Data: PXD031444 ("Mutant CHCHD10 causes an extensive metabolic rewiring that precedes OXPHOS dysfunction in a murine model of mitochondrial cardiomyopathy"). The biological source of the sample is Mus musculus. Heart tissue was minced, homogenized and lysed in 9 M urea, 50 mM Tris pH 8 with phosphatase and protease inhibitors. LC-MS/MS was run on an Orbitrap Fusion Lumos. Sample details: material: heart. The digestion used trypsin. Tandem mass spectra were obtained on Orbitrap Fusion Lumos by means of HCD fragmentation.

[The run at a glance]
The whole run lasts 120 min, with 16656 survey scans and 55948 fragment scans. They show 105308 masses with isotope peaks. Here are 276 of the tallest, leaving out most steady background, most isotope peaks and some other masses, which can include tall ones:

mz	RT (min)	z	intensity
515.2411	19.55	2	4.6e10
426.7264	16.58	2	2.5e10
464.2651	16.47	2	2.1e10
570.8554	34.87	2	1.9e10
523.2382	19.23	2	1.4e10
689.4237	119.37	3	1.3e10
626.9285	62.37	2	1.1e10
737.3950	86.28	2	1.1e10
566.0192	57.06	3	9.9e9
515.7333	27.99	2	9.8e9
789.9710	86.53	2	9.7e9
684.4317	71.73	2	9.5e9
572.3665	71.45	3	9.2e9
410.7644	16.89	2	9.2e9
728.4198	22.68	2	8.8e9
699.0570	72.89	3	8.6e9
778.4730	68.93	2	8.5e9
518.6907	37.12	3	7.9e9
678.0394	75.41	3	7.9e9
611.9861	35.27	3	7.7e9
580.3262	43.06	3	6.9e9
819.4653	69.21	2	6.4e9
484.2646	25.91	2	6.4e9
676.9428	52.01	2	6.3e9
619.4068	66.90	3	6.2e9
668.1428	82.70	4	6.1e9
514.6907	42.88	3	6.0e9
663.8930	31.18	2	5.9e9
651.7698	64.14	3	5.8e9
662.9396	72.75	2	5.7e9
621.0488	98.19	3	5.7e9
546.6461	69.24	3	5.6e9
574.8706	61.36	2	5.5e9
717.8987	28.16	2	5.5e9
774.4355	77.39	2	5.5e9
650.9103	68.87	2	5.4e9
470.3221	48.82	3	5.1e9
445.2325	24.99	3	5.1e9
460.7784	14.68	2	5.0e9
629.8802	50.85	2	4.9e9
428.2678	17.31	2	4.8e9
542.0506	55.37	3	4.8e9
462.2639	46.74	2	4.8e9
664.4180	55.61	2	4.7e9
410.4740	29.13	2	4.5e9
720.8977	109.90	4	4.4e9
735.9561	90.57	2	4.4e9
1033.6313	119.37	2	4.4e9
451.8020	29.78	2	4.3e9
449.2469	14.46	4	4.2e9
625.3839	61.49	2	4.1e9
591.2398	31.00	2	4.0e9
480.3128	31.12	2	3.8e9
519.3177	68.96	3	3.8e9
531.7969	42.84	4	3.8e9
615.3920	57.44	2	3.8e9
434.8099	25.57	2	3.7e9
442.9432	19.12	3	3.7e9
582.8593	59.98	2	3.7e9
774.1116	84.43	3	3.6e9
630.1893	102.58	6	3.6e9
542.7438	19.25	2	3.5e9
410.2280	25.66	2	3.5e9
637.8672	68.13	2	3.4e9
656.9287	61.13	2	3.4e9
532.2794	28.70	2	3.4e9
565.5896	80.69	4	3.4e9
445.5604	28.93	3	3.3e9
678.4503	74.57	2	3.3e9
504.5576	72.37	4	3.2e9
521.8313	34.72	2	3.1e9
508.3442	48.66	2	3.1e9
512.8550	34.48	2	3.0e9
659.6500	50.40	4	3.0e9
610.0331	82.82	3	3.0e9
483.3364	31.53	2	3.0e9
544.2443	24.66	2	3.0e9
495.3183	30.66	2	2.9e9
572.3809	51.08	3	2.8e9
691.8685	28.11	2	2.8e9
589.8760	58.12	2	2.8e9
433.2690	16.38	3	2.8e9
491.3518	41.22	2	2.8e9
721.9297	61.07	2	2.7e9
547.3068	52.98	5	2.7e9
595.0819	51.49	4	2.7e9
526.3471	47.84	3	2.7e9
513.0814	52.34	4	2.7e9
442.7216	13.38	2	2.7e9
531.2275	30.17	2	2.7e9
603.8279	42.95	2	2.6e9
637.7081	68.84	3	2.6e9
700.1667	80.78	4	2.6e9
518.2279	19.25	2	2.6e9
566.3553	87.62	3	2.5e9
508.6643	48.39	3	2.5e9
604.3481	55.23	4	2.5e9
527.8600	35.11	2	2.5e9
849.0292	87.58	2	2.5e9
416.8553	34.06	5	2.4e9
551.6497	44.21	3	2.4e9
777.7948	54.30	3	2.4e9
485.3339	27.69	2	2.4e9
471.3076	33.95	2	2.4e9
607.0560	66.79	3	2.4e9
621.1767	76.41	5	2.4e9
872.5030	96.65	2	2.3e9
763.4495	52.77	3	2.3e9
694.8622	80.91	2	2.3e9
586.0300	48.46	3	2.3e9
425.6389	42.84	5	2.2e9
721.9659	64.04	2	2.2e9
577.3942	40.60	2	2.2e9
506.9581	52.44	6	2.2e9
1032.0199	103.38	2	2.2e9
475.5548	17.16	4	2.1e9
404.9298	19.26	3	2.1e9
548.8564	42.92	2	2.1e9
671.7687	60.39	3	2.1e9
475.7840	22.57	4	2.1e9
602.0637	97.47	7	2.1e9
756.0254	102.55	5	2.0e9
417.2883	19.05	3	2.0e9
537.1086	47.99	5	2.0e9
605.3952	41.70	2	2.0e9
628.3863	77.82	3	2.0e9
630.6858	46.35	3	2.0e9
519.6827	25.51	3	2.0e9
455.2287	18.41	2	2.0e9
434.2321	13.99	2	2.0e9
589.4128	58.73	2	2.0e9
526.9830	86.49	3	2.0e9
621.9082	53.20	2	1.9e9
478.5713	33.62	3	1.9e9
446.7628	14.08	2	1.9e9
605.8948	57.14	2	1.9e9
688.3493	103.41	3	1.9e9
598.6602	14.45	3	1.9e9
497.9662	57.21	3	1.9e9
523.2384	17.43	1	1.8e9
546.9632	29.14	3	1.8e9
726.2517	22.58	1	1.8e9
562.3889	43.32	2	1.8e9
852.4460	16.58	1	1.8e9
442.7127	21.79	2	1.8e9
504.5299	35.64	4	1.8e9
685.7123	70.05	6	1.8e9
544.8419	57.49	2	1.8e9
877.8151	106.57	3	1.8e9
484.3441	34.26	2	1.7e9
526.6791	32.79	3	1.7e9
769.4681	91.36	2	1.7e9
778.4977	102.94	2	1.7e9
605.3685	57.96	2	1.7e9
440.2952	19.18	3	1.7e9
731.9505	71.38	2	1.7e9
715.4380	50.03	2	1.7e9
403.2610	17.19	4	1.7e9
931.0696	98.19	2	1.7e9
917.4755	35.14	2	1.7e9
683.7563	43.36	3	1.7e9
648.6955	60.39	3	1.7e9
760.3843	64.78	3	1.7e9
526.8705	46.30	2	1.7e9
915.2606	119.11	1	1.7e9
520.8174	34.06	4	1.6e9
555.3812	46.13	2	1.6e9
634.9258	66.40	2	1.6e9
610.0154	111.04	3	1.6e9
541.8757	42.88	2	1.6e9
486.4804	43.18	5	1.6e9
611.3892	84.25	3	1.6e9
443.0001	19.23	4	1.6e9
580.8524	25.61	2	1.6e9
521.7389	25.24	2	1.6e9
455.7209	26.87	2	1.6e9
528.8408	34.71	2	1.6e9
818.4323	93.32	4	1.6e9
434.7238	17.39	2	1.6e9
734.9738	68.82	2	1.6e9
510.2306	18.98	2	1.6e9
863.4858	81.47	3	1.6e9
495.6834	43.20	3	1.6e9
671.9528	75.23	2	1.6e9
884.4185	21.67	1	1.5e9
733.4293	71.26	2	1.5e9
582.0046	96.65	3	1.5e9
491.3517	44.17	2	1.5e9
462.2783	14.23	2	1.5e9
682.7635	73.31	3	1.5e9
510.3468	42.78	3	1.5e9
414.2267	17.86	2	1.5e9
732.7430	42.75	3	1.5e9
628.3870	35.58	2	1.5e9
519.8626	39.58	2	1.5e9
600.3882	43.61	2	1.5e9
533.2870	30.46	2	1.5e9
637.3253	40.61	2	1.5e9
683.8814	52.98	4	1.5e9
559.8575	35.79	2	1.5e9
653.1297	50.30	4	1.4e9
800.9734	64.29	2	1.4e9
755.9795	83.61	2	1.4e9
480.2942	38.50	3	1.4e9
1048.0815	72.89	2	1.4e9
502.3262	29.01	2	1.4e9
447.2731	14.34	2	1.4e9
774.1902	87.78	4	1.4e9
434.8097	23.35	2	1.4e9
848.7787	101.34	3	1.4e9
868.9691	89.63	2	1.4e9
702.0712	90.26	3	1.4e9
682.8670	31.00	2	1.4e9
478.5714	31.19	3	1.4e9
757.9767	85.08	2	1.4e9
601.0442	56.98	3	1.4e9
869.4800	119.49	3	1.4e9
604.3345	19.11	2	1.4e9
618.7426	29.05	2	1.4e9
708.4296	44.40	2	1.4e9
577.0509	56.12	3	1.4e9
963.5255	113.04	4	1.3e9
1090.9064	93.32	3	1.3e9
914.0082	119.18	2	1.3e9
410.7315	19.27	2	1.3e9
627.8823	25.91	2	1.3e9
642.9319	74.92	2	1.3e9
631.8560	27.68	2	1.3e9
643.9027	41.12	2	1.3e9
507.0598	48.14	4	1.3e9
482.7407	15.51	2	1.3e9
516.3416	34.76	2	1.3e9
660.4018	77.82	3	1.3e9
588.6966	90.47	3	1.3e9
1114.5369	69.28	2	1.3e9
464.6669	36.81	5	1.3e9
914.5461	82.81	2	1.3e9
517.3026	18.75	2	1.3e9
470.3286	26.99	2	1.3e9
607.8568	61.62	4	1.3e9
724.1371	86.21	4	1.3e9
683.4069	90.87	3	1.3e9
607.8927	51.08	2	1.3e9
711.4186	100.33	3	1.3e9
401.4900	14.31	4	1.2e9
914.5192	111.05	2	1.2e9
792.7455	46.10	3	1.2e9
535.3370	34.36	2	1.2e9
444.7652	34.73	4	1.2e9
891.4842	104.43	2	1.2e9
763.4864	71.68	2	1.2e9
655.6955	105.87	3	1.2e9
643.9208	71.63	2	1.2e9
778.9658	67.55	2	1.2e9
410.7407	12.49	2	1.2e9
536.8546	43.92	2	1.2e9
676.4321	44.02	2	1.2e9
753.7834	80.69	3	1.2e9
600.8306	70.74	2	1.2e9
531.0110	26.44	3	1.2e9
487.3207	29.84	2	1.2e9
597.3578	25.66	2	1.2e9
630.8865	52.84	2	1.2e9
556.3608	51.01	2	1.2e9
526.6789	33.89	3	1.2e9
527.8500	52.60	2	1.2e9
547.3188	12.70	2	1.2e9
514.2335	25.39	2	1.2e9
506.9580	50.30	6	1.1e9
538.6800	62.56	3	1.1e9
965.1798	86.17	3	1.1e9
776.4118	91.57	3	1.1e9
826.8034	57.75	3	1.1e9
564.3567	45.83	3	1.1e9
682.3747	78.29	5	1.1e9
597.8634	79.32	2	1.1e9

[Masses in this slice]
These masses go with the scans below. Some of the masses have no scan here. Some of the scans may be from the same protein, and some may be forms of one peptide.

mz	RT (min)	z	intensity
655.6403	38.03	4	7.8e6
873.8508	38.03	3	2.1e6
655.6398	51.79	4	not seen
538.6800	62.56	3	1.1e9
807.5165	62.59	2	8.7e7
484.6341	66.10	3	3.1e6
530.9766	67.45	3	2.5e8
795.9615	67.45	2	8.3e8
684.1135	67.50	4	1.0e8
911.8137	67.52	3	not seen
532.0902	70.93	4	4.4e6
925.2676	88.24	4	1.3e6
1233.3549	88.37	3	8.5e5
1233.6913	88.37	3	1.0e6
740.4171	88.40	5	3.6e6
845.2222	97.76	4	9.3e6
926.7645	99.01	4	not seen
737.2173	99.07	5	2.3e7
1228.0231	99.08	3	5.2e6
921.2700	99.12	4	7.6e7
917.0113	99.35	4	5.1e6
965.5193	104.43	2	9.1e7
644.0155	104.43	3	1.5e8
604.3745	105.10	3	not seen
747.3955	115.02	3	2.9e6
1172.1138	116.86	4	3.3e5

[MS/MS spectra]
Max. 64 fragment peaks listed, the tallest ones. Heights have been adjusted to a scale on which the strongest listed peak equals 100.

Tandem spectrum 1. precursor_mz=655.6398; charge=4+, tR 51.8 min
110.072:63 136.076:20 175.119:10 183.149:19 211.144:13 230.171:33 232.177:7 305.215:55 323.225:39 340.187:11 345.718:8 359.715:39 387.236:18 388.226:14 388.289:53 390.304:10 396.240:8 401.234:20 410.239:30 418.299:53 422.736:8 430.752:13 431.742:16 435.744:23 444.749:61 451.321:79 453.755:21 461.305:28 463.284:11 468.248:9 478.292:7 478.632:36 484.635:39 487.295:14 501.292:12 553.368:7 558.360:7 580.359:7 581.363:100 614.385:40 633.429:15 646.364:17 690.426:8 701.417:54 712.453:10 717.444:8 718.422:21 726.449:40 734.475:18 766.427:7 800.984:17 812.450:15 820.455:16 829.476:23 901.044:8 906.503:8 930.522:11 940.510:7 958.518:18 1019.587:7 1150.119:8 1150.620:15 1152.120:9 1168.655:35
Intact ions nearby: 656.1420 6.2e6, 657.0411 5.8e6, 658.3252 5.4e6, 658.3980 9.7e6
Hits:
1. (+304.21)-IYHTSIK(+304.21)PLEQSYK(+304.21) | 99%
Source protein: Sarcalumenin (Srl, Q7TQ48)
Assigned peaks: 110.072 Imm-H | 136.076 Imm-Y | 183.149 PL-28 internal | 211.144 PL internal | 305.215 cleaved tag | 340.187 PLE internal | 359.715 b3^2 | 390.304 a1 | 401.234 b4-18^2 | 410.239 b4^2 | 418.299 b1 | 444.749 b5-18^2 | 451.321 y1 | 453.755 b5^2 | 468.248 PLEQ internal | 484.635 b7^3 | 501.292 b6-18^2 | 553.368 a2 | 581.363 b2 | 614.385 y2 | 633.429 SIK(+304.21) internal | 690.426 a3 | 701.417 y3 | 717.444 b7-18^2 | 718.422 b3 | 726.449 b7^2 | 734.475 TSIK(+304.21) internal | 800.984 y8^2 | 812.450 y4-17 | 829.476 y4 | 901.044 y10^2 | 906.503 b5 | 940.510 y5-18 | 958.518 y5 | 1019.587 b6 | 1168.655 y7

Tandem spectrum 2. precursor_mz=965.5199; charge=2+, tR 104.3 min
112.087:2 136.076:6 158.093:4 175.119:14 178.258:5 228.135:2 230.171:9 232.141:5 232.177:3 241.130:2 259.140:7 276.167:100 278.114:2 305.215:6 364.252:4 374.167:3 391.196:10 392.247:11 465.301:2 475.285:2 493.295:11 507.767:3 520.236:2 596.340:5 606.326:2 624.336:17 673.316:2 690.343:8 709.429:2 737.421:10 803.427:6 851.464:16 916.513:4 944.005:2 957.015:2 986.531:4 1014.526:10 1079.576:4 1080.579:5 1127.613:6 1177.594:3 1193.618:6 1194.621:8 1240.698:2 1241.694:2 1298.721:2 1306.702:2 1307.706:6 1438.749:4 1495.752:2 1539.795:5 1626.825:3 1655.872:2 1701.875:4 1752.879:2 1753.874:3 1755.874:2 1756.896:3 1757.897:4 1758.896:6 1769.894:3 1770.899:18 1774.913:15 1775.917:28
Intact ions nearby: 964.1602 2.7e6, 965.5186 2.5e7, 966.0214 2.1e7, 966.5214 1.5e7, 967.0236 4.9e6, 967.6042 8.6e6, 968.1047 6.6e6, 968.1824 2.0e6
Hits:
1. (+304.21)-STMINYLLGLEDTR | 99%
Source protein: Sarcalumenin (Srl, Q7TQ48)
Assigned peaks: 112.087 Imm-R-17 | 136.076 Imm-Y | 158.093 y1-17 | 175.119 y1 | 228.135 IN internal | 259.140 y2-17 | 276.167 y2 | 278.114 NY internal | 305.215 cleaved tag | 364.252 a1 | 374.167 y3-17 | 391.196 y3 | 392.247 b1 | 465.301 a2 | 475.285 b2-18 | 493.295 b2 | 520.236 y4 | 596.340 a3 | 606.326 b3-18 | 624.336 b3 | 673.316 y6-17 | 690.343 y6 | 709.429 a4 | 737.421 b4 | 803.427 y7 | 851.464 b5 | 916.513 y8 | 957.015 precursor-17^2 | 986.531 a6 | 1014.526 b6 | 1079.576 y9 | 1080.579 y9+i | 1127.613 b7 | 1193.618 y10 | 1194.621 y10+i | 1240.698 b8 | 1241.694 b8+i | 1306.702 y11

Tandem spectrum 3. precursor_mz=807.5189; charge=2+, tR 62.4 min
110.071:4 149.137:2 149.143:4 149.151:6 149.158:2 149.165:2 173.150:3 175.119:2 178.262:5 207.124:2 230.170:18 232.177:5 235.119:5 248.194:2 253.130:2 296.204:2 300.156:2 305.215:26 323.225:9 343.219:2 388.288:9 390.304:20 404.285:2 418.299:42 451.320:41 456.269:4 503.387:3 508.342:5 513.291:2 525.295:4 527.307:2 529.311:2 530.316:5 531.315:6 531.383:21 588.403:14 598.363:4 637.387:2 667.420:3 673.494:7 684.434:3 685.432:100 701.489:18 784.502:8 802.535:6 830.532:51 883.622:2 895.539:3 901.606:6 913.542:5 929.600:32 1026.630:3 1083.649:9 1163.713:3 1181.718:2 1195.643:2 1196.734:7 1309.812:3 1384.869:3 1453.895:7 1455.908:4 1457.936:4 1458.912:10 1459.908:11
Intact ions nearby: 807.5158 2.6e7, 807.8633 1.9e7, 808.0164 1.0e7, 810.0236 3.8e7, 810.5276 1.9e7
Hits:
1. (+304.21)-LIGIEVPHK(+304.21) | 99%
Source protein: Sarcalumenin (Srl, Q7TQ48)
Assigned peaks: 110.071 Imm-H | 207.124 PH-28 internal | 235.119 PH internal | 300.156 GIE internal | 305.215 cleaved tag | 390.304 a1 | 418.299 b1 | 451.320 y1 | 503.387 a2 | 531.383 b2 | 588.403 b3 | 667.420 y3-18 | 673.494 a4 | 685.432 y3 | 701.489 b4 | 784.502 y4 | 802.535 a5 | 830.532 b5 | 895.539 y5-18 | 901.606 a6 | 913.542 y5 | 929.600 b6 | 1026.630 y6 | 1083.649 y7 | 1163.713 b8 | 1196.734 y8

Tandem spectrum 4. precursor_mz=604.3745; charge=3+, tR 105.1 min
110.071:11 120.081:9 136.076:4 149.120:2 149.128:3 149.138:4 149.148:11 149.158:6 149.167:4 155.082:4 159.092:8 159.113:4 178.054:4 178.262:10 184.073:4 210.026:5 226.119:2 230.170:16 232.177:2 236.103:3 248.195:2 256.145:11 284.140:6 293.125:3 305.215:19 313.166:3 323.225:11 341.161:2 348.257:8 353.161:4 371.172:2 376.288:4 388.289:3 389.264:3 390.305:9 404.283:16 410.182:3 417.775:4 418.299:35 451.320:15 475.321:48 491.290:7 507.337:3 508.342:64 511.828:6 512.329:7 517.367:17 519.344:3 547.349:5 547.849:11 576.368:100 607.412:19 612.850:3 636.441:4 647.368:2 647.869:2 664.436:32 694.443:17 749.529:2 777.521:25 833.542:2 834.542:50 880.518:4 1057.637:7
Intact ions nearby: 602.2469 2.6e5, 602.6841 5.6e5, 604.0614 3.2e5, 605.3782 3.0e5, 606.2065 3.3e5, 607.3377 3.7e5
Hits:
1. (+304.21)-VLFLGPWSVGK(+304.21) | 99%
Source protein: Sarcalumenin (Srl, Q7TQ48)
Assigned peaks: 120.081 Imm-F | 159.092 Imm-W | 305.215 cleaved tag | 341.161 GPW internal | 353.161 PWS-18 internal | 371.172 PWS internal | 376.288 a1 | 404.283 b1 | 451.320 y1 | 508.342 y2 | 517.367 b2 | 607.412 y3 | 636.441 a3 | 664.436 b3 | 694.443 y4 | 749.529 a4 | 777.521 b4 | 834.542 b5 | 880.518 y5

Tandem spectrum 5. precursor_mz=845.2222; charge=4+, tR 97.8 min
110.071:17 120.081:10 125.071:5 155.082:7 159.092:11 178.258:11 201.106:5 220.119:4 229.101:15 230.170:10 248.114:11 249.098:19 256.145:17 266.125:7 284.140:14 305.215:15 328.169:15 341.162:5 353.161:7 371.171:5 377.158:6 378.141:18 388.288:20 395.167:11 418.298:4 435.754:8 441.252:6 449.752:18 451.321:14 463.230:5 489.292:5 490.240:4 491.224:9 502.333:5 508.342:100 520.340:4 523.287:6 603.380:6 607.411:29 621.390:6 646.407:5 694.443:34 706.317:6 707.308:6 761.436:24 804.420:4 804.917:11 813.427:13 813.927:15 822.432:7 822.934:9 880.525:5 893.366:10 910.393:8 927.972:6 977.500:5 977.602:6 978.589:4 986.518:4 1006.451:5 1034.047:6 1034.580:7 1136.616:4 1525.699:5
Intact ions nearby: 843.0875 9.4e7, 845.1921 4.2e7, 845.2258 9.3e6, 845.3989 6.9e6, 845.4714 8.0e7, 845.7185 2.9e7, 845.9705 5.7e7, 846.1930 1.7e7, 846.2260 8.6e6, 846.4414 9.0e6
Relative to scan 4, this peptide measures about 1566.76 Da heavier. The peaks in common include that scan's y1, y2, y3, y4 and y5.
Hits:
1. QHEITDGEITSK(+304.21)PMVLFLGPWSVGK(+304.21) | 90%
Source protein: Sarcalumenin (Srl, Q7TQ48)
Assigned peaks: 110.071 Imm-H | 120.081 Imm-F | 155.082 GP internal | 159.092 Imm-W | 201.106 PM-28 internal | 229.101 PM internal | 248.114 b2-18 | 249.098 b2-17 | 256.145 PW-28 internal | 266.125 b2 | 284.140 PW internal | 305.215 cleaved tag | 328.169 PMV internal | 341.162 GPW internal | 353.161 PWS-18 internal | 371.171 PWS internal | 377.158 b3-18 | 378.141 b3-17 | 395.167 b3 | 441.252 PMVL internal | 451.321 y1 | 489.292 y6^2 | 490.240 b4-18 | 491.224 b4-17 | 502.333 SK(+304.21)-18 internal | 508.342 y2 | 520.340 SK(+304.21) internal | 603.380 TSK(+304.21)-18 internal | 607.411 y3 | 621.390 TSK(+304.21) internal | 694.443 y4 | 706.317 b6-18 | 707.308 b6-17 | 813.427 b12-18^2 | 813.927 b12-17^2 | 822.432 b12^2 | 822.934 b12^2+i | 880.525 y5 | 893.366 b8-17 | 910.393 b8 | 927.972 b14-17^2 | 977.500 b15-17^2 | 1006.451 b9-17 | 1034.047 b16-17^2

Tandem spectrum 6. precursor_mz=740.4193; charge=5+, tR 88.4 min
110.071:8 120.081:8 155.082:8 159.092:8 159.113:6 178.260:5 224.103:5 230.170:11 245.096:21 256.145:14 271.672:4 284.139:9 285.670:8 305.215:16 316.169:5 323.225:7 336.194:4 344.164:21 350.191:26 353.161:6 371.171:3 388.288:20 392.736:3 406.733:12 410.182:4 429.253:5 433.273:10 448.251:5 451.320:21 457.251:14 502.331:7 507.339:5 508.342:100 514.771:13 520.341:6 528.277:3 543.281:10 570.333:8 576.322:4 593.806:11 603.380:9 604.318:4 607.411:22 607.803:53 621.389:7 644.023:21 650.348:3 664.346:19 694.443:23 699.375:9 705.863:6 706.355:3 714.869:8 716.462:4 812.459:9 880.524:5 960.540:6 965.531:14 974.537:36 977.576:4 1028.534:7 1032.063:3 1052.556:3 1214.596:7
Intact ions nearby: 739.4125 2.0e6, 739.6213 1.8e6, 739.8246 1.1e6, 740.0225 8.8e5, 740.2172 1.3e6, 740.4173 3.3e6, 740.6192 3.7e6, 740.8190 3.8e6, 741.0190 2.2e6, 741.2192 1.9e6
Against scan 5, the neutral mass is about 320.20 Da heavier. Recurring here: that scan's y1, y2, y3, y4 and y5.
Hits:
1. (+304.21)-QHEITDGEITSK(+304.21)PM(+15.99)VLFLGPWSVGK(+304.21) | 99%
Source protein: Sarcalumenin (Srl, Q7TQ48)
Assigned peaks: 110.071 Imm-H | 120.081 Imm-F | 155.082 GP internal | 159.092 Imm-W | 245.096 PM(+15.99) internal | 256.145 PW-28 internal | 284.139 PW internal | 285.670 b2^2 | 305.215 cleaved tag | 344.164 PM(+15.99)V internal | 350.191 b3^2 | 353.161 PWS-18 internal | 371.171 PWS internal | 406.733 b4^2 | 433.273 b1 | 448.251 b5-18^2 | 451.320 y1 | 457.251 PM(+15.99)VL internal | 502.331 SK(+304.21)-18 internal | 508.342 y2 | 514.771 b6^2 | 520.341 SK(+304.21) internal | 543.281 b7^2 | 570.333 b2 | 603.380 TSK(+304.21)-18 internal | 604.318 PM(+15.99)VLF internal | 607.411 y3 | 607.803 b8^2 | 621.389 TSK(+304.21) internal | 664.346 b9^2 | 694.443 y4 | 699.375 b3 | 705.863 b10-18^2 | 706.355 b10-17^2 | 714.869 b10^2 | 812.459 b4 | 880.524 y5 | 960.540 y6-17 | 965.531 b12-18^2 | 974.537 b12^2 | 977.576 y6 | 1028.534 b6 | 1214.596 b8

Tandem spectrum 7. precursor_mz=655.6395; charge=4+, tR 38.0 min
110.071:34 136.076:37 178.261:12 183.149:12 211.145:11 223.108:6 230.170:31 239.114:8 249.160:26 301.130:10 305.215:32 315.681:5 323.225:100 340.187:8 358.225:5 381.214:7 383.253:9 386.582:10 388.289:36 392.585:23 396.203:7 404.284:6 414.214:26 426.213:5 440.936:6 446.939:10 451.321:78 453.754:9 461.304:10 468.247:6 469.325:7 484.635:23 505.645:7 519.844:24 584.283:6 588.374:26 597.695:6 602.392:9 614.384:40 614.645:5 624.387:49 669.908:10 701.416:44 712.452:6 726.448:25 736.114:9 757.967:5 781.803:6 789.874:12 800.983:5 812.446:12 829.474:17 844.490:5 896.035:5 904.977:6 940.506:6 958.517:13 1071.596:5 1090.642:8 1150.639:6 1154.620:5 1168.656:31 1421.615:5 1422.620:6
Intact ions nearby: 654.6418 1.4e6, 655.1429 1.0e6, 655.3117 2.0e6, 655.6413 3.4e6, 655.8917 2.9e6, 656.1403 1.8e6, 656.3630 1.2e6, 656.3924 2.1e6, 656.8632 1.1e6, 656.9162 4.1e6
The same precursor as scan 1, but 14 min earlier. Shared peaks include that scan's b7^3, y1, y2, y3, y4, y5, y7 and y8^2.
Hits:
1. (+304.21)-IYHTSIK(+304.21)PLEQSYK(+304.21) | 99%
Source protein: Sarcalumenin (Srl, Q7TQ48)
Assigned peaks: 110.071 Imm-H | 136.076 Imm-Y | 305.215 cleaved tag | 340.187 PLE internal | 451.321 y1 | 453.754 b5^2 | 468.247 PLEQ internal | 484.635 b7^3 | 597.695 b10^3 | 614.384 y2 | 701.416 y3 | 726.448 b7^2 | 800.983 y8^2 | 812.446 y4-17 | 829.474 y4 | 896.035 b10^2 | 940.506 y5-18 | 958.517 y5 | 1071.596 y6 | 1150.639 y7-18 | 1168.656 y7

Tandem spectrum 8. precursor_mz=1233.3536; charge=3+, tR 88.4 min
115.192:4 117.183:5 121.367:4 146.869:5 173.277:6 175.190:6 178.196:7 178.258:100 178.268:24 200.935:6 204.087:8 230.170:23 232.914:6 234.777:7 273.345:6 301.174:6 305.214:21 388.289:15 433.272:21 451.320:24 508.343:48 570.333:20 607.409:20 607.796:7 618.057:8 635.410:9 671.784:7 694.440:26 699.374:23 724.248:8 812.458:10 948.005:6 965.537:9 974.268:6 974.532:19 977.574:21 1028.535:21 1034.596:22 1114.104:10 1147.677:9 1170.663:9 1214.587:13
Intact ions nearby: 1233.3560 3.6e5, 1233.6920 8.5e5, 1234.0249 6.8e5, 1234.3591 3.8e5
Same neutral mass as scan 6, at another charge and at about the same time. Recurring here: that scan's b8, b8^2, b12^2, y1, y2, y3, y4 and y6.
Hits:
1. (+304.21)-QHEITDGEITSK(+304.21)PM(+15.99)VLFLGPWSVGK(+304.21) | 99%
Source protein: Sarcalumenin (Srl, Q7TQ48)
Assigned peaks: 305.214 cleaved tag | 433.272 b1 | 451.320 y1 | 508.343 y2 | 570.333 b2 | 607.409 y3 | 607.796 b8^2 | 694.440 y4 | 699.374 b3 | 812.458 b4 | 965.537 b12-18^2 | 974.532 b12^2 | 977.574 y6 | 1028.535 b6 | 1034.596 y7 | 1147.677 y8 | 1214.587 b8

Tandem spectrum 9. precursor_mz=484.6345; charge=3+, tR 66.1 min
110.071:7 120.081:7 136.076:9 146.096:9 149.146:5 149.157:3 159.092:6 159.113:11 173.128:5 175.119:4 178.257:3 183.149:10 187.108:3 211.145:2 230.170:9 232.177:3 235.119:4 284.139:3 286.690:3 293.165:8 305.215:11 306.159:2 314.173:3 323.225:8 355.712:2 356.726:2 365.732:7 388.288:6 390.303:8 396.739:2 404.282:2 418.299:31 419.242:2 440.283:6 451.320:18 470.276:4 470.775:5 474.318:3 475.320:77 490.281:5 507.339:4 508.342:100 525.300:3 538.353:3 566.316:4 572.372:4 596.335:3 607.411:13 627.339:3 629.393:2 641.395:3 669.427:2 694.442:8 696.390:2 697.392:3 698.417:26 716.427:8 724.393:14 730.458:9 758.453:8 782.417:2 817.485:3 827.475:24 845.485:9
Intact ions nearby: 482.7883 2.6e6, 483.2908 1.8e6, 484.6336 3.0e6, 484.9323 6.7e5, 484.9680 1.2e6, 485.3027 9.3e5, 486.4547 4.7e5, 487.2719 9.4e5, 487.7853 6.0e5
Against scan 4, this peptide measures about 359.22 Da lighter. Recurring here: that scan's y1, y2, y3 and y4. Moved by the same mass: scan 4's b4 to 418.299 (b1 here), b5 to 475.320 (b2 here).
Hits:
1. (+304.21)-LGPWSVGK(+304.21) | 99%
Source protein: Sarcalumenin (Srl, Q7TQ48)
Assigned peaks: 159.092 Imm-W | 159.113 SV-28 internal | 187.108 SV internal | 284.139 PW internal | 305.215 cleaved tag | 390.303 a1 | 418.299 b1 | 451.320 y1 | 475.320 b2 | 508.342 y2 | 572.372 b3 | 607.411 y3 | 694.442 y4 | 730.458 a4 | 758.453 b4 | 817.485 a5 | 827.475 b5-18 | 845.485 b5

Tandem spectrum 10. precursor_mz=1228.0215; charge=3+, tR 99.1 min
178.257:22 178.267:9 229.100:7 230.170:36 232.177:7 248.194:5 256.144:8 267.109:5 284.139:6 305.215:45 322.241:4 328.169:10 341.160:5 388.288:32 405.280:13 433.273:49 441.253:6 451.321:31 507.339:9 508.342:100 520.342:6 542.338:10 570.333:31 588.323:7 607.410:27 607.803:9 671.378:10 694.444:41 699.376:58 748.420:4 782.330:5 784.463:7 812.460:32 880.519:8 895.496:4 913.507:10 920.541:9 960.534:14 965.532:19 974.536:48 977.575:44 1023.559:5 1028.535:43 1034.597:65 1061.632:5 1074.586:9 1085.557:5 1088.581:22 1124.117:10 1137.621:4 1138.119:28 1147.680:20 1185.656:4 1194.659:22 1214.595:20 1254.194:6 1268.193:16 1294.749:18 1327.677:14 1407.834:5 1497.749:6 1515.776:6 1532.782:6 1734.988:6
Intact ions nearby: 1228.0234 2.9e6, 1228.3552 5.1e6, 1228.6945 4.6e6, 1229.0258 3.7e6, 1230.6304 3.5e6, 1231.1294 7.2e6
Against scan 5, this peptide measures about 304.18 Da heavier. The peaks in common include that scan's y1, y2, y3, y4 and y5. Moved by the same mass, divided by the ion's charge: that scan's b8 to 1214.595, b12^2 to 974.536.
Hits:
1. (+304.21)-QHEITDGEITSK(+304.21)PMVLFLGPWSVGK(+304.21) | 99%
Source protein: Sarcalumenin (Srl, Q7TQ48)
Assigned peaks: 229.100 PM internal | 256.144 PW-28 internal | 267.109 HE internal | 284.139 PW internal | 305.215 cleaved tag | 328.169 PMV internal | 341.160 GPW internal | 405.280 a1 | 433.273 b1 | 441.253 PMVL internal | 451.321 y1 | 508.342 y2 | 520.342 SK(+304.21) internal | 542.338 a2 | 570.333 b2 | 588.323 PMVLF internal | 607.410 y3 | 607.803 b8^2 | 671.378 a3 | 694.444 y4 | 699.376 b3 | 784.463 a4 | 812.460 b4 | 880.519 y5 | 895.496 b5-18 | 913.507 b5 | 965.532 b12-18^2 | 974.536 b12^2 | 977.575 y6 | 1028.535 b6 | 1034.597 y7 | 1085.557 b7 | 1088.581 b14^2 | 1138.119 b15^2 | 1147.680 y8 | 1185.656 b16-18^2 | 1194.659 b16^2 | 1214.595 b8 | 1268.193 b17^2 | 1294.749 y9 | 1327.677 b9 | 1407.834 y10 | 1497.749 b11-18 | 1515.776 b11 | 1734.988 y13

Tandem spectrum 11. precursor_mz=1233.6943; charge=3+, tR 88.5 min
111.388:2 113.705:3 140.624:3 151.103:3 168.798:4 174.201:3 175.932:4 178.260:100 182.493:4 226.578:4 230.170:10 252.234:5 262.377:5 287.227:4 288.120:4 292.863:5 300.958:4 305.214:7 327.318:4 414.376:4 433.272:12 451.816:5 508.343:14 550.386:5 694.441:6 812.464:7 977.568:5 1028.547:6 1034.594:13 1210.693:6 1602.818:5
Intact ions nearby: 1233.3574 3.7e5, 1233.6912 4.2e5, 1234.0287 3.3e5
Hits:
1. (+304.21)-QHEITDGEITSK(+304.21)PM(+15.99)VLFLGPWSVGK(+304.21) as its M+1 isotope | 80%
2. (+304.21)-QHEITDGEITSK(+304.21)P(+15.99)MVLFLGPWSVGK(+304.21) as its M+1 isotope | 10%
Source protein: Sarcalumenin (Srl, Q7TQ48)
Assigned peaks under the best match: 305.214 cleaved tag | 433.272 b1 | 508.343 y2 | 694.441 y4 | 812.464 b4 | 977.568 y6 | 1028.547 b6 | 1034.594 y7

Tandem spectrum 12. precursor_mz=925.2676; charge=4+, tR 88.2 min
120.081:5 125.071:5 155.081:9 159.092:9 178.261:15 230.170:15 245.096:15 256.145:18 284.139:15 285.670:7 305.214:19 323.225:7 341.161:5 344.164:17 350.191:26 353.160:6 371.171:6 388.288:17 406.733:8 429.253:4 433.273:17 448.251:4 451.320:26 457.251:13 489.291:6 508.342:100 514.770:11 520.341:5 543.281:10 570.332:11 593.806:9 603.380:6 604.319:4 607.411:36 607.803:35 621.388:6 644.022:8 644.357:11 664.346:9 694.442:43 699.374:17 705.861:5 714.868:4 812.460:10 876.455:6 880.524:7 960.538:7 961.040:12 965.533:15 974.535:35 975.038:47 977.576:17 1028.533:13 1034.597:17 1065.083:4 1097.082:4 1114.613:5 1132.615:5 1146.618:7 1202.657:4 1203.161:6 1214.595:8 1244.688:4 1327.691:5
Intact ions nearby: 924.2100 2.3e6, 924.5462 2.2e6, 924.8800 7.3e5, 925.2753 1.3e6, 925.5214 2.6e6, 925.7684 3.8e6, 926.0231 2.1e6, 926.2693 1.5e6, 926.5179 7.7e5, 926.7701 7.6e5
The same neutral mass as scan 8, at another charge and at about the same time. The peaks in common include that scan's b8^2, b12^2, y1, y2, y3, y4, y6 and y7.
Hits:
1. (+304.21)-QHEITDGEITSK(+304.21)PM(+15.99)VLFLGPWSVGK(+304.21) | 99%
Source protein: Sarcalumenin (Srl, Q7TQ48)
Assigned peaks: 120.081 Imm-F | 155.081 GP internal | 159.092 Imm-W | 245.096 PM(+15.99) internal | 256.145 PW-28 internal | 284.139 PW internal | 285.670 b2^2 | 305.214 cleaved tag | 341.161 GPW internal | 344.164 PM(+15.99)V internal | 350.191 b3^2 | 353.160 PWS-18 internal | 371.171 PWS internal | 406.733 b4^2 | 433.273 b1 | 448.251 b5-18^2 | 451.320 y1 | 457.251 PM(+15.99)VL internal | 489.291 y6^2 | 508.342 y2 | 514.770 b6^2 | 520.341 SK(+304.21) internal | 543.281 b7^2 | 570.332 b2 | 603.380 TSK(+304.21)-18 internal | 604.319 PM(+15.99)VLF internal | 607.411 y3 | 607.803 b8^2 | 621.388 TSK(+304.21) internal | 664.346 b9^2 | 694.442 y4 | 699.374 b3 | 705.861 b10-18^2 | 714.868 b10^2 | 812.460 b4 | 880.524 y5 | 965.533 b12-18^2 | 974.535 b12^2 | 975.038 b12^2+i | 977.576 y6 | 1028.533 b6 | 1034.597 y7 | 1202.657 b16^2 | 1203.161 b16^2+i | 1214.595 b8 | 1327.691 b9

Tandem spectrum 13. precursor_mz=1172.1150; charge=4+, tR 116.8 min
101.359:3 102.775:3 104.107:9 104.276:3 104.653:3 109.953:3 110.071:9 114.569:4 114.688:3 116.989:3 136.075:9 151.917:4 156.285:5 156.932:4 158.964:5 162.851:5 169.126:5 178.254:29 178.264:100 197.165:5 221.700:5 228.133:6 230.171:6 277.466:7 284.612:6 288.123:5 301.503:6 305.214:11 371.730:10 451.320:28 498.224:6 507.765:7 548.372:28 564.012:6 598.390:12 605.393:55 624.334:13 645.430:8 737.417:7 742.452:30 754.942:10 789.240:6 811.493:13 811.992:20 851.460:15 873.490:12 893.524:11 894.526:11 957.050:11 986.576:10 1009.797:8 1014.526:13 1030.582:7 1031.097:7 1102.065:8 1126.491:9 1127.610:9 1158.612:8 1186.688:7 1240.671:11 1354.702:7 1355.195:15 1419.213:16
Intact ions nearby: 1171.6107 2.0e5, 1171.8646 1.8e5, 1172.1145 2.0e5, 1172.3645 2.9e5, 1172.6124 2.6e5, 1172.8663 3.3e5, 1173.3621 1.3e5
Compared with scan 2, the neutral mass is about 2755.41 Da heavier. Recurring here: that scan's b3, b4, b5, b6 and b7.
Hits:
1. (+304.21)-STMINYLLGLEDTRYQLYTGAEPTTSEFTVLMHGPK(+304.21) | 90%
Source protein: Sarcalumenin (Srl, Q7TQ48)
Assigned peaks: 110.071 Imm-H | 136.075 Imm-Y | 228.133 IN internal | 305.214 cleaved tag | 371.730 y4^2 | 451.320 y1 | 548.372 y2 | 605.393 y3 | 624.334 b3 | 737.417 b4 | 742.452 y4 | 851.460 b5 | 873.490 y5 | 986.576 y6 | 1014.526 b6 | 1102.065 b16^2 | 1127.610 b7 | 1158.612 b17^2 | 1186.688 y8 | 1354.702 b21^2 | 1355.195 b21^2+i | 1419.213 b22^2

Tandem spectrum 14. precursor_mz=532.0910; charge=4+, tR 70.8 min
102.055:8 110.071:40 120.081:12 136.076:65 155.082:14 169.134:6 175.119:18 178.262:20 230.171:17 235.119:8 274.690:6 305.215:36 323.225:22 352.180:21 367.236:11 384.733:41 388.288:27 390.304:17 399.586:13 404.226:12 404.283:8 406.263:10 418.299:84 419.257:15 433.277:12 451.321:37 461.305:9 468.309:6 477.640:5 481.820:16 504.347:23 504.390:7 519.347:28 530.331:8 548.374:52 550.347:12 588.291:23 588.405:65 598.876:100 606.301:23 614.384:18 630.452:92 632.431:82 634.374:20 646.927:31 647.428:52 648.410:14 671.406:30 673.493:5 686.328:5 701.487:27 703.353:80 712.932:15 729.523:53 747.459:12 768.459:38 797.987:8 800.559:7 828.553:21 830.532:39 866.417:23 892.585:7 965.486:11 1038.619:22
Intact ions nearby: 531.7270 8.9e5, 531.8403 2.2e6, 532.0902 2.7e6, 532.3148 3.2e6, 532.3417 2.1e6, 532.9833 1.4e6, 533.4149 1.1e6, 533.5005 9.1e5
Relative to scan 3, this peptide measures about 511.31 Da heavier. The peaks in common include that scan's b1, b3, b4 and b5.
Hits:
1. (+304.21)-LIGIEVPHK(+304.21)LLER | 99%
Source protein: Sarcalumenin (Srl, Q7TQ48)
Assigned peaks: 102.055 Imm-E | 110.071 Imm-H | 175.119 y1 | 305.215 cleaved tag | 367.236 y6^3 | 390.304 a1 | 399.586 y7^3 | 418.299 b1 | 481.820 y5^2 | 530.331 y4 | 550.347 y6^2 | 588.405 b3 | 598.876 y7^2 | 648.410 y8^2 | 673.493 a4 | 701.487 b4 | 712.932 y9^2 | 797.987 y11^2 | 830.532 b5

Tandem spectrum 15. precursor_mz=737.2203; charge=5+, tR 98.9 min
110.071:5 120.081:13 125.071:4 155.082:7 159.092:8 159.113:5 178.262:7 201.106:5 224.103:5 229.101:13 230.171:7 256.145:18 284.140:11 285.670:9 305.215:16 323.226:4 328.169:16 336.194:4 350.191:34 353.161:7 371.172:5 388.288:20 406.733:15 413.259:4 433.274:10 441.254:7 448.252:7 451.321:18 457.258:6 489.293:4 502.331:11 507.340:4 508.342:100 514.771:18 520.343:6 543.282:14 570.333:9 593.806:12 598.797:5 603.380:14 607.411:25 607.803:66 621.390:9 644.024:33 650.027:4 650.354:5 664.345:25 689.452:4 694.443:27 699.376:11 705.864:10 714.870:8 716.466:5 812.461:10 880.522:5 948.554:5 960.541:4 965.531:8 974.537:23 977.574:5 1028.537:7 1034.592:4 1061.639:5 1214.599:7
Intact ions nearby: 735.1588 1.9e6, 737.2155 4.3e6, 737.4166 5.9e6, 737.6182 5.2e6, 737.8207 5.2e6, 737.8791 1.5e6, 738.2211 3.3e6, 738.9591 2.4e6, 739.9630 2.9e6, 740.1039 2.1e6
Same neutral mass as scan 10, at another charge and at about the same time. The peaks in common include that scan's b12^2, y1, y2, y3, y4, y5, y6 and y7.
Hits:
1. (+304.21)-QHEITDGEITSK(+304.21)PMVLFLGPWSVGK(+304.21) | 99%
Source protein: Sarcalumenin (Srl, Q7TQ48)
Assigned peaks: 110.071 Imm-H | 120.081 Imm-F | 155.082 GP internal | 159.092 Imm-W | 201.106 PM-28 internal | 229.101 PM internal | 256.145 PW-28 internal | 284.140 PW internal | 285.670 b2^2 | 305.215 cleaved tag | 328.169 PMV internal | 350.191 b3^2 | 353.161 PWS-18 internal | 371.172 PWS internal | 406.733 b4^2 | 433.274 b1 | 441.254 PMVL internal | 448.252 b5-18^2 | 451.321 y1 | 457.258 b5^2 | 489.293 y6^2 | 502.331 SK(+304.21)-18 internal | 508.342 y2 | 514.771 b6^2 | 520.343 SK(+304.21) internal | 543.282 b7^2 | 570.333 b2 | 598.797 b8-18^2 | 603.380 TSK(+304.21)-18 internal | 607.411 y3 | 607.803 b8^2 | 621.390 TSK(+304.21) internal | 650.027 b12^3 | 664.345 b9^2 | 694.443 y4 | 699.376 b3 | 705.864 b10-18^2 | 714.870 b10^2 | 812.461 b4 | 880.522 y5 | 960.541 y6-17 | 965.531 b12-18^2 | 974.537 b12^2 | 977.574 y6 | 1028.537 b6 | 1034.592 y7 | 1214.599 b8

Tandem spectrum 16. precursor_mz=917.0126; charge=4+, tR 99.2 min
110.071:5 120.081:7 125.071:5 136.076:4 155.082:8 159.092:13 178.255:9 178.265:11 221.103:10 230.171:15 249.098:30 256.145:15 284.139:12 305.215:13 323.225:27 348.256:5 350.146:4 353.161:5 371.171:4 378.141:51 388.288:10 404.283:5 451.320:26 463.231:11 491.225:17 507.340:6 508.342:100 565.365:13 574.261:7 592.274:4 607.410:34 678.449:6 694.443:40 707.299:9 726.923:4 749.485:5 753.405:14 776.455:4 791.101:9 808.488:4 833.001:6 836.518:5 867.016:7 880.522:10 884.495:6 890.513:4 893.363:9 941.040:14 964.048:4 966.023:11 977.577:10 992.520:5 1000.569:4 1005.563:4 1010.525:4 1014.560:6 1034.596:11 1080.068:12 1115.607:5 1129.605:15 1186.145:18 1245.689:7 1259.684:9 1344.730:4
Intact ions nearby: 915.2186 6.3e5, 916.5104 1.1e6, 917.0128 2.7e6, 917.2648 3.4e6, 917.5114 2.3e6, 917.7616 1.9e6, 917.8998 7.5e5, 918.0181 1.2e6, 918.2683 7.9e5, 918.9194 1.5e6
Hits:
1. (+304.21)-Q(-17.03)HEITDGEITSK(+304.21)PMVLFLGPWSVGK(+304.21) | 45%
2. something else | 55%
Source protein: Sarcalumenin (Srl, Q7TQ48), if the peptide is right
Assigned peaks: 110.071 Imm-H | 120.081 Imm-F | 155.082 GP internal | 159.092 Imm-W | 256.145 PW-28 internal | 284.139 PW internal | 305.215 cleaved tag | 353.161 PWS-18 internal | 371.171 PWS internal | 451.320 y1 | 508.342 y2 | 607.410 y3 | 694.443 y4 | 753.405 b15^3 | 791.101 b16^3 | 880.522 y5 | 966.023 b12^2 | 977.577 y6 | 1034.596 y7 | 1080.068 b14^2 | 1129.605 b15^2 | 1186.145 b16^2 | 1259.684 b17^2 | 1344.730 b19^2

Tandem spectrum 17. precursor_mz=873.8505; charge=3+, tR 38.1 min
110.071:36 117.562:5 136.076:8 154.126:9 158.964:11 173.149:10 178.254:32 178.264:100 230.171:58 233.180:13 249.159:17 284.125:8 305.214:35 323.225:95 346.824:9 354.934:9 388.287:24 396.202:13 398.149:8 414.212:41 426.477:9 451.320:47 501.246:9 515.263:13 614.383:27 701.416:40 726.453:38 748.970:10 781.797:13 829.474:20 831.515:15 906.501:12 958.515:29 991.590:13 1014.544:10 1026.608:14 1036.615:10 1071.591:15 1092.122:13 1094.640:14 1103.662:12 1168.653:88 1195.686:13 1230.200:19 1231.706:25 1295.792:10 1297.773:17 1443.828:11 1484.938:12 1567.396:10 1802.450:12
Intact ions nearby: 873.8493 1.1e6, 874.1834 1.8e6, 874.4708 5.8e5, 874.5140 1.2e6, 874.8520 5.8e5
Same neutral mass as scan 1, in a different charge state, but 14 min earlier. Recurring here: scan 1's b5, b7^2, y1, y2, y3, y4, y5 and y7.
Hits:
1. (+304.21)-IYHTSIK(+304.21)PLEQSYK(+304.21) | 99%
Source protein: Sarcalumenin (Srl, Q7TQ48)
Assigned peaks: 110.071 Imm-H | 136.076 Imm-Y | 305.214 cleaved tag | 451.320 y1 | 614.383 y2 | 701.416 y3 | 726.453 b7^2 | 829.474 y4 | 831.515 b9^2 | 906.501 b5 | 958.515 y5 | 1071.591 y6 | 1168.653 y7

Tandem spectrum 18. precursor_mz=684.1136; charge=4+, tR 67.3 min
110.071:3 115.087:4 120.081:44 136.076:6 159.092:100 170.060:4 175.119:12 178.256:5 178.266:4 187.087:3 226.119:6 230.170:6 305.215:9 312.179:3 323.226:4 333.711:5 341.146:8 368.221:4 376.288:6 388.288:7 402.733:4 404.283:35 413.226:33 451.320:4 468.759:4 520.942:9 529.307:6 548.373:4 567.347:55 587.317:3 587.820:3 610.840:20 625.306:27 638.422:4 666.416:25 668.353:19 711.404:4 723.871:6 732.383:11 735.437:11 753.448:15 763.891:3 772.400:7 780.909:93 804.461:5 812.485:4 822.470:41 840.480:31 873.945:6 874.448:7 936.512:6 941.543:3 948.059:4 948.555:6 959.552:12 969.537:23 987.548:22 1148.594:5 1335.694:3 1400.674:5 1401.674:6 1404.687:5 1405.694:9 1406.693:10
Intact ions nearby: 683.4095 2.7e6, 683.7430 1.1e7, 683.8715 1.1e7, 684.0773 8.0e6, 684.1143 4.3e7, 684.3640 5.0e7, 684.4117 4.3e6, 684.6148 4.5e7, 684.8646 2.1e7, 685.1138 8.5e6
Hits:
1. (+304.21)-VYVSSFWPQDYK(+304.21)PDTHR | 99%
Source protein: Sarcalumenin (Srl, Q7TQ48)
Assigned peaks: 110.071 Imm-H | 120.081 Imm-F | 136.076 Imm-Y | 159.092 Imm-W | 175.119 y1 | 226.119 PQ internal | 305.215 cleaved tag | 312.179 y2 | 341.146 PQD internal | 376.288 a1 | 404.283 b1 | 413.226 y3 | 520.942 y10^3 | 529.307 y6^2 | 567.347 b2 | 610.840 y7^2 | 625.306 y5 | 638.422 a3 | 666.416 b3 | 668.353 y8^2 | 711.404 DYK(+304.21) internal | 723.871 y9-17^2 | 732.383 y9^2 | 735.437 b4-18 | 753.448 b4 | 772.400 y10-17^2 | 780.909 y10^2 | 812.485 a5 | 822.470 b5-18 | 840.480 b5 | 873.945 y11^2 | 874.448 y11^2+i | 936.512 PQDYK(+304.21) internal | 959.552 a6 | 969.537 b6-18 | 987.548 b6 | 1335.694 y8

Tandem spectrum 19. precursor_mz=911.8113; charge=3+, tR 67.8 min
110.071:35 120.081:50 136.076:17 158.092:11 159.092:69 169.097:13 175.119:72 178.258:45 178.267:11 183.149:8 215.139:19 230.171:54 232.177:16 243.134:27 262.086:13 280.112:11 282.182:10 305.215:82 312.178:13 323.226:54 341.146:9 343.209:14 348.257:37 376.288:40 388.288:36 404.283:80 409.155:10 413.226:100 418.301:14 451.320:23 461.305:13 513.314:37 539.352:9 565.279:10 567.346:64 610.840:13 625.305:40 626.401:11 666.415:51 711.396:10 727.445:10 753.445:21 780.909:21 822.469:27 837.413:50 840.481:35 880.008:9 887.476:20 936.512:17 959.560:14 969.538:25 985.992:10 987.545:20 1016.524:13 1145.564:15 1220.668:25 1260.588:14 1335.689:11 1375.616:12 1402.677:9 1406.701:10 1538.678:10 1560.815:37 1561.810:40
The same neutral mass as scan 18, in a different charge state and at about the same time. The peaks in common include scan 18's b6, y1, y2, y3, y5, y7^2, y8 and y10^2.
Hits:
1. (+304.21)-VYVSSFWPQDYK(+304.21)PDTHR | 99%
Source protein: Sarcalumenin (Srl, Q7TQ48)
Assigned peaks: 110.071 Imm-H | 120.081 Imm-F | 136.076 Imm-Y | 158.092 y1-17 | 159.092 Imm-W | 175.119 y1 | 305.215 cleaved tag | 312.178 y2 | 341.146 PQD internal | 376.288 a1 | 404.283 b1 | 413.226 y3 | 539.352 a2 | 567.346 b2 | 610.840 y7^2 | 625.305 y5 | 666.415 b3 | 711.396 DYK(+304.21) internal | 753.445 b4 | 780.909 y10^2 | 822.469 b5-18 | 840.481 b5 | 936.512 PQDYK(+304.21) internal | 969.538 b6-18 | 987.545 b6 | 1220.668 y7 | 1335.689 y8 | 1560.815 y10 | 1561.810 y10+i

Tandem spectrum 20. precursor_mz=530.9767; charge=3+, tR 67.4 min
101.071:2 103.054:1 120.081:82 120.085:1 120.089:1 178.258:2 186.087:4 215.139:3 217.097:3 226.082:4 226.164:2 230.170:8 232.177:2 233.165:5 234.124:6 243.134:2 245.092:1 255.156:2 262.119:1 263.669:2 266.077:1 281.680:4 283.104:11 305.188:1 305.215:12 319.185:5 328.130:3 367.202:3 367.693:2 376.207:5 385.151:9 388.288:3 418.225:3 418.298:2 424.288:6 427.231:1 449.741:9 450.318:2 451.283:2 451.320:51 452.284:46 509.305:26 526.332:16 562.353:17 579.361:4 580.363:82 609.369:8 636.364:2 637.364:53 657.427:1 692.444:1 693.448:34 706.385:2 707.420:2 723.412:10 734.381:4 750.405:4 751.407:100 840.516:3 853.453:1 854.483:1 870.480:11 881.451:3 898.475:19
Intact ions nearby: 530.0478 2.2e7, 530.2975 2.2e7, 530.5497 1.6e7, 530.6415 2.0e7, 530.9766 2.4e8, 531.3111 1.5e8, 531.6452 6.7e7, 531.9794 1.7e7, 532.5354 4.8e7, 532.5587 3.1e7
Hits:
1. (+304.21)-FGQNFLEK(+304.21) | 99%
Source protein: Sarcalumenin (Srl, Q7TQ48)
Assigned peaks: 101.071 Imm-Q | 120.081 Imm-F | 186.087 GQ internal | 215.139 LE-28 internal | 226.164 y1^2 | 234.124 NF-28 internal | 243.134 LE internal | 262.119 NF internal | 281.680 y2-18^2 | 305.215 cleaved tag | 424.288 a1 | 451.320 y1 | 452.284 b1 | 509.305 b2 | 562.353 y2-18 | 580.363 y2 | 609.369 a3 | 637.364 b3 | 693.448 y3 | 723.412 a4 | 734.381 b4-17 | 751.407 b4 | 840.516 y4 | 870.480 a5 | 881.451 b5-17 | 898.475 b5

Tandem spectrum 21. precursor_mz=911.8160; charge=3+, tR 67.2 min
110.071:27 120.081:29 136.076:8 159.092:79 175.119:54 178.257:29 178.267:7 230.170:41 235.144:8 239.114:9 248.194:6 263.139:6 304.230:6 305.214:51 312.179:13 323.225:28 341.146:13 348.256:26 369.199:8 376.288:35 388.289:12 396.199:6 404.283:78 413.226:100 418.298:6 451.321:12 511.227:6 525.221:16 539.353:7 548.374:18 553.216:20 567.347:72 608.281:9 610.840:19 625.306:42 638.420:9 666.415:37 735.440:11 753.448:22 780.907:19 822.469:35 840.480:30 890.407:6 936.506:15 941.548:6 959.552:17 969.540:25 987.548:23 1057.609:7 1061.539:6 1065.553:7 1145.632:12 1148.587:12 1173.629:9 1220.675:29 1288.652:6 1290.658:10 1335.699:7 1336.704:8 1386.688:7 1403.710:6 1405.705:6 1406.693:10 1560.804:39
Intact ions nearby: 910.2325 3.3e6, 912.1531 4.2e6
The same neutral mass as scan 18, at another charge and at about the same time. Recurring here: that scan's b6, y1, y2, y3, y5, y7^2, y8 and y10^2.
Hits:
1. (+304.21)-VYVSSFWPQDYK(+304.21)PDTHR | 99%
Source protein: Sarcalumenin (Srl, Q7TQ48)
Assigned peaks: 110.071 Imm-H | 120.081 Imm-F | 136.076 Imm-Y | 159.092 Imm-W | 175.119 y1 | 235.144 YV-28 internal | 239.114 TH internal | 263.139 YV internal | 305.214 cleaved tag | 312.179 y2 | 341.146 PQD internal | 376.288 a1 | 396.199 y3-17 | 404.283 b1 | 413.226 y3 | 511.227 y4-17 | 539.353 a2 | 567.347 b2 | 608.281 y5-17 | 610.840 y7^2 | 625.306 y5 | 638.420 a3 | 666.415 b3 | 735.440 b4-18 | 753.448 b4 | 780.907 y10^2 | 822.469 b5-18 | 840.480 b5 | 936.506 PQDYK(+304.21) internal | 959.552 a6 | 969.540 b6-18 | 987.548 b6 | 1057.609 y6 | 1145.632 a7 | 1173.629 b7 | 1220.675 y7 | 1335.699 y8 | 1336.704 y8+i | 1560.804 y10

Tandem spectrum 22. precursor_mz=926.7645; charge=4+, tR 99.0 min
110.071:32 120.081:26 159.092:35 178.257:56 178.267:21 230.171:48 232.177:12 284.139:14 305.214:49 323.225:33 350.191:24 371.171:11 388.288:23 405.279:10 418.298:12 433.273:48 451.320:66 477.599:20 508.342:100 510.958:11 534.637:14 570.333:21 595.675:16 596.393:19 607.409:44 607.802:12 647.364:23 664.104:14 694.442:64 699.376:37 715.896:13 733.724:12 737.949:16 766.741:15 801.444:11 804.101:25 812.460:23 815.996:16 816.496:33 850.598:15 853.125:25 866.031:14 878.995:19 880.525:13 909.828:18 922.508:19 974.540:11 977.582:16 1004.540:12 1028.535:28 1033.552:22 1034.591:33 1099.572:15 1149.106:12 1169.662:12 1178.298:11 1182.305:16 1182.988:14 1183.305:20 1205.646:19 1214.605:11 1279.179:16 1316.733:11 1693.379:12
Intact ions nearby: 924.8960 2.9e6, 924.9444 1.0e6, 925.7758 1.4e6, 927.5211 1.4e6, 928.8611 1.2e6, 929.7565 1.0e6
Hits: no reliable match

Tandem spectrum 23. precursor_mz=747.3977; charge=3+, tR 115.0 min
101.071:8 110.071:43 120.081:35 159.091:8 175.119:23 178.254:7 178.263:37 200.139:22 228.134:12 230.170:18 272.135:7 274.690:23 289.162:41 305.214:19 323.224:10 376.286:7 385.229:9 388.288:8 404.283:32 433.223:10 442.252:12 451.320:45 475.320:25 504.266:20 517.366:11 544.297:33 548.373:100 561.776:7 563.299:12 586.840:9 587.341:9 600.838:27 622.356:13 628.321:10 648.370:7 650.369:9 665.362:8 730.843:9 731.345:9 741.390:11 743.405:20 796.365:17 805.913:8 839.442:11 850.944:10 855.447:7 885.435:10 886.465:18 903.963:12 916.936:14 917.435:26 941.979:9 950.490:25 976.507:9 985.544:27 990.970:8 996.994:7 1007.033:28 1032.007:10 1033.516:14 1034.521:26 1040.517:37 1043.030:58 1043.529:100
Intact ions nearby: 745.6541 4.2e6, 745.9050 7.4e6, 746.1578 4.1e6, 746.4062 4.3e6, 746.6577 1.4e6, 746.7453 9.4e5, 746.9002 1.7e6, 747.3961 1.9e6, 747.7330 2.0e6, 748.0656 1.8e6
Hits:
1. (+304.21)-EEISLLEDLNQVIENR + a sodium ion in place of a proton (+21.982 Da) (site open) | 40%
2. something else | 60%
Source protein: Sarcalumenin (Srl, Q7TQ48), if the peptide is right
Assigned peaks: 101.071 Imm-Q | 175.119 y1 | 272.135 y2-17 | 289.162 y2 | 305.214 cleaved tag | 561.776 y9^2 | 563.299 b2 | 741.390 precursor-18^3 | 839.442 y14^2 | 903.963 y15^2 | 985.544 y8

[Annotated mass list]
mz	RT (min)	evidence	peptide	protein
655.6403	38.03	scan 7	(+304.21)-IYHTSIK(+304.21)PLEQSYK(+304.21)	Srl
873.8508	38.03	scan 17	(+304.21)-IYHTSIK(+304.21)PLEQSYK(+304.21)	Srl
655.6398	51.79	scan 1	(+304.21)-IYHTSIK(+304.21)PLEQSYK(+304.21)	Srl
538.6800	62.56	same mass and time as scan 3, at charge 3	(+304.21)-LIGIEVPHK(+304.21)	Srl
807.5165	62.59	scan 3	(+304.21)-LIGIEVPHK(+304.21)	Srl
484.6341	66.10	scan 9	(+304.21)-LGPWSVGK(+304.21)	Srl
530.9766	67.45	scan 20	(+304.21)-FGQNFLEK(+304.21)	Srl
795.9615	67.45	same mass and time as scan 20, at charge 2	(+304.21)-FGQNFLEK(+304.21)	Srl
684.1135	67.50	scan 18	(+304.21)-VYVSSFWPQDYK(+304.21)PDTHR	Srl
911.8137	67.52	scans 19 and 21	(+304.21)-VYVSSFWPQDYK(+304.21)PDTHR	Srl
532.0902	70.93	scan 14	(+304.21)-LIGIEVPHK(+304.21)LLER	Srl
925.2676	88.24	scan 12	(+304.21)-QHEITDGEITSK(+304.21)PM(+15.99)VLFLGPWSVGK(+304.21)	Srl
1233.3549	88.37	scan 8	(+304.21)-QHEITDGEITSK(+304.21)PM(+15.99)VLFLGPWSVGK(+304.21)	Srl
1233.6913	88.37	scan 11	(+304.21)-QHEITDGEITSK(+304.21)PM(+15.99)VLFLGPWSVGK(+304.21) as its M+1 isotope (site uncertain)	Srl
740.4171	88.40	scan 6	(+304.21)-QHEITDGEITSK(+304.21)PM(+15.99)VLFLGPWSVGK(+304.21)	Srl
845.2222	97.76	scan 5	QHEITDGEITSK(+304.21)PMVLFLGPWSVGK(+304.21)	Srl
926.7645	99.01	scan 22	not assigned	-
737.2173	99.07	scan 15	(+304.21)-QHEITDGEITSK(+304.21)PMVLFLGPWSVGK(+304.21)	Srl
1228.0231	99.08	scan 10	(+304.21)-QHEITDGEITSK(+304.21)PMVLFLGPWSVGK(+304.21)	Srl
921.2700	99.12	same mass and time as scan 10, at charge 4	(+304.21)-QHEITDGEITSK(+304.21)PMVLFLGPWSVGK(+304.21)	Srl
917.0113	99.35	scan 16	(+304.21)-Q(-17.03)HEITDGEITSK(+304.21)PMVLFLGPWSVGK(+304.21) (only a guess)	Srl, if the peptide is right
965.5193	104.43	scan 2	(+304.21)-STMINYLLGLEDTR	Srl
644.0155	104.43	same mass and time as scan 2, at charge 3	(+304.21)-STMINYLLGLEDTR	Srl
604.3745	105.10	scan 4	(+304.21)-VLFLGPWSVGK(+304.21)	Srl
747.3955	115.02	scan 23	(+304.21)-EEISLLEDLNQVIENR, carrying a sodium ion in place of a proton (+21.982 Da) at an undetermined site (only a guess)	Srl, if the peptide is right
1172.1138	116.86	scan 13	(+304.21)-STMINYLLGLEDTRYQLYTGAEPTTSEFTVLMHGPK(+304.21)	Srl

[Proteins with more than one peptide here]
- Scans 1, 2, 3, 4, 5, 6, 7, 8, 9, 10, 11, 12, 13, 14, 15, 17, 18, 19, 20 and 21: 10 peptides of Sarcalumenin (Srl, Q7TQ48). These scans cover residues 62-75, 81-141, 164-184 and 287-303 of its 472 residues. Scans 16 and 23 may belong here too.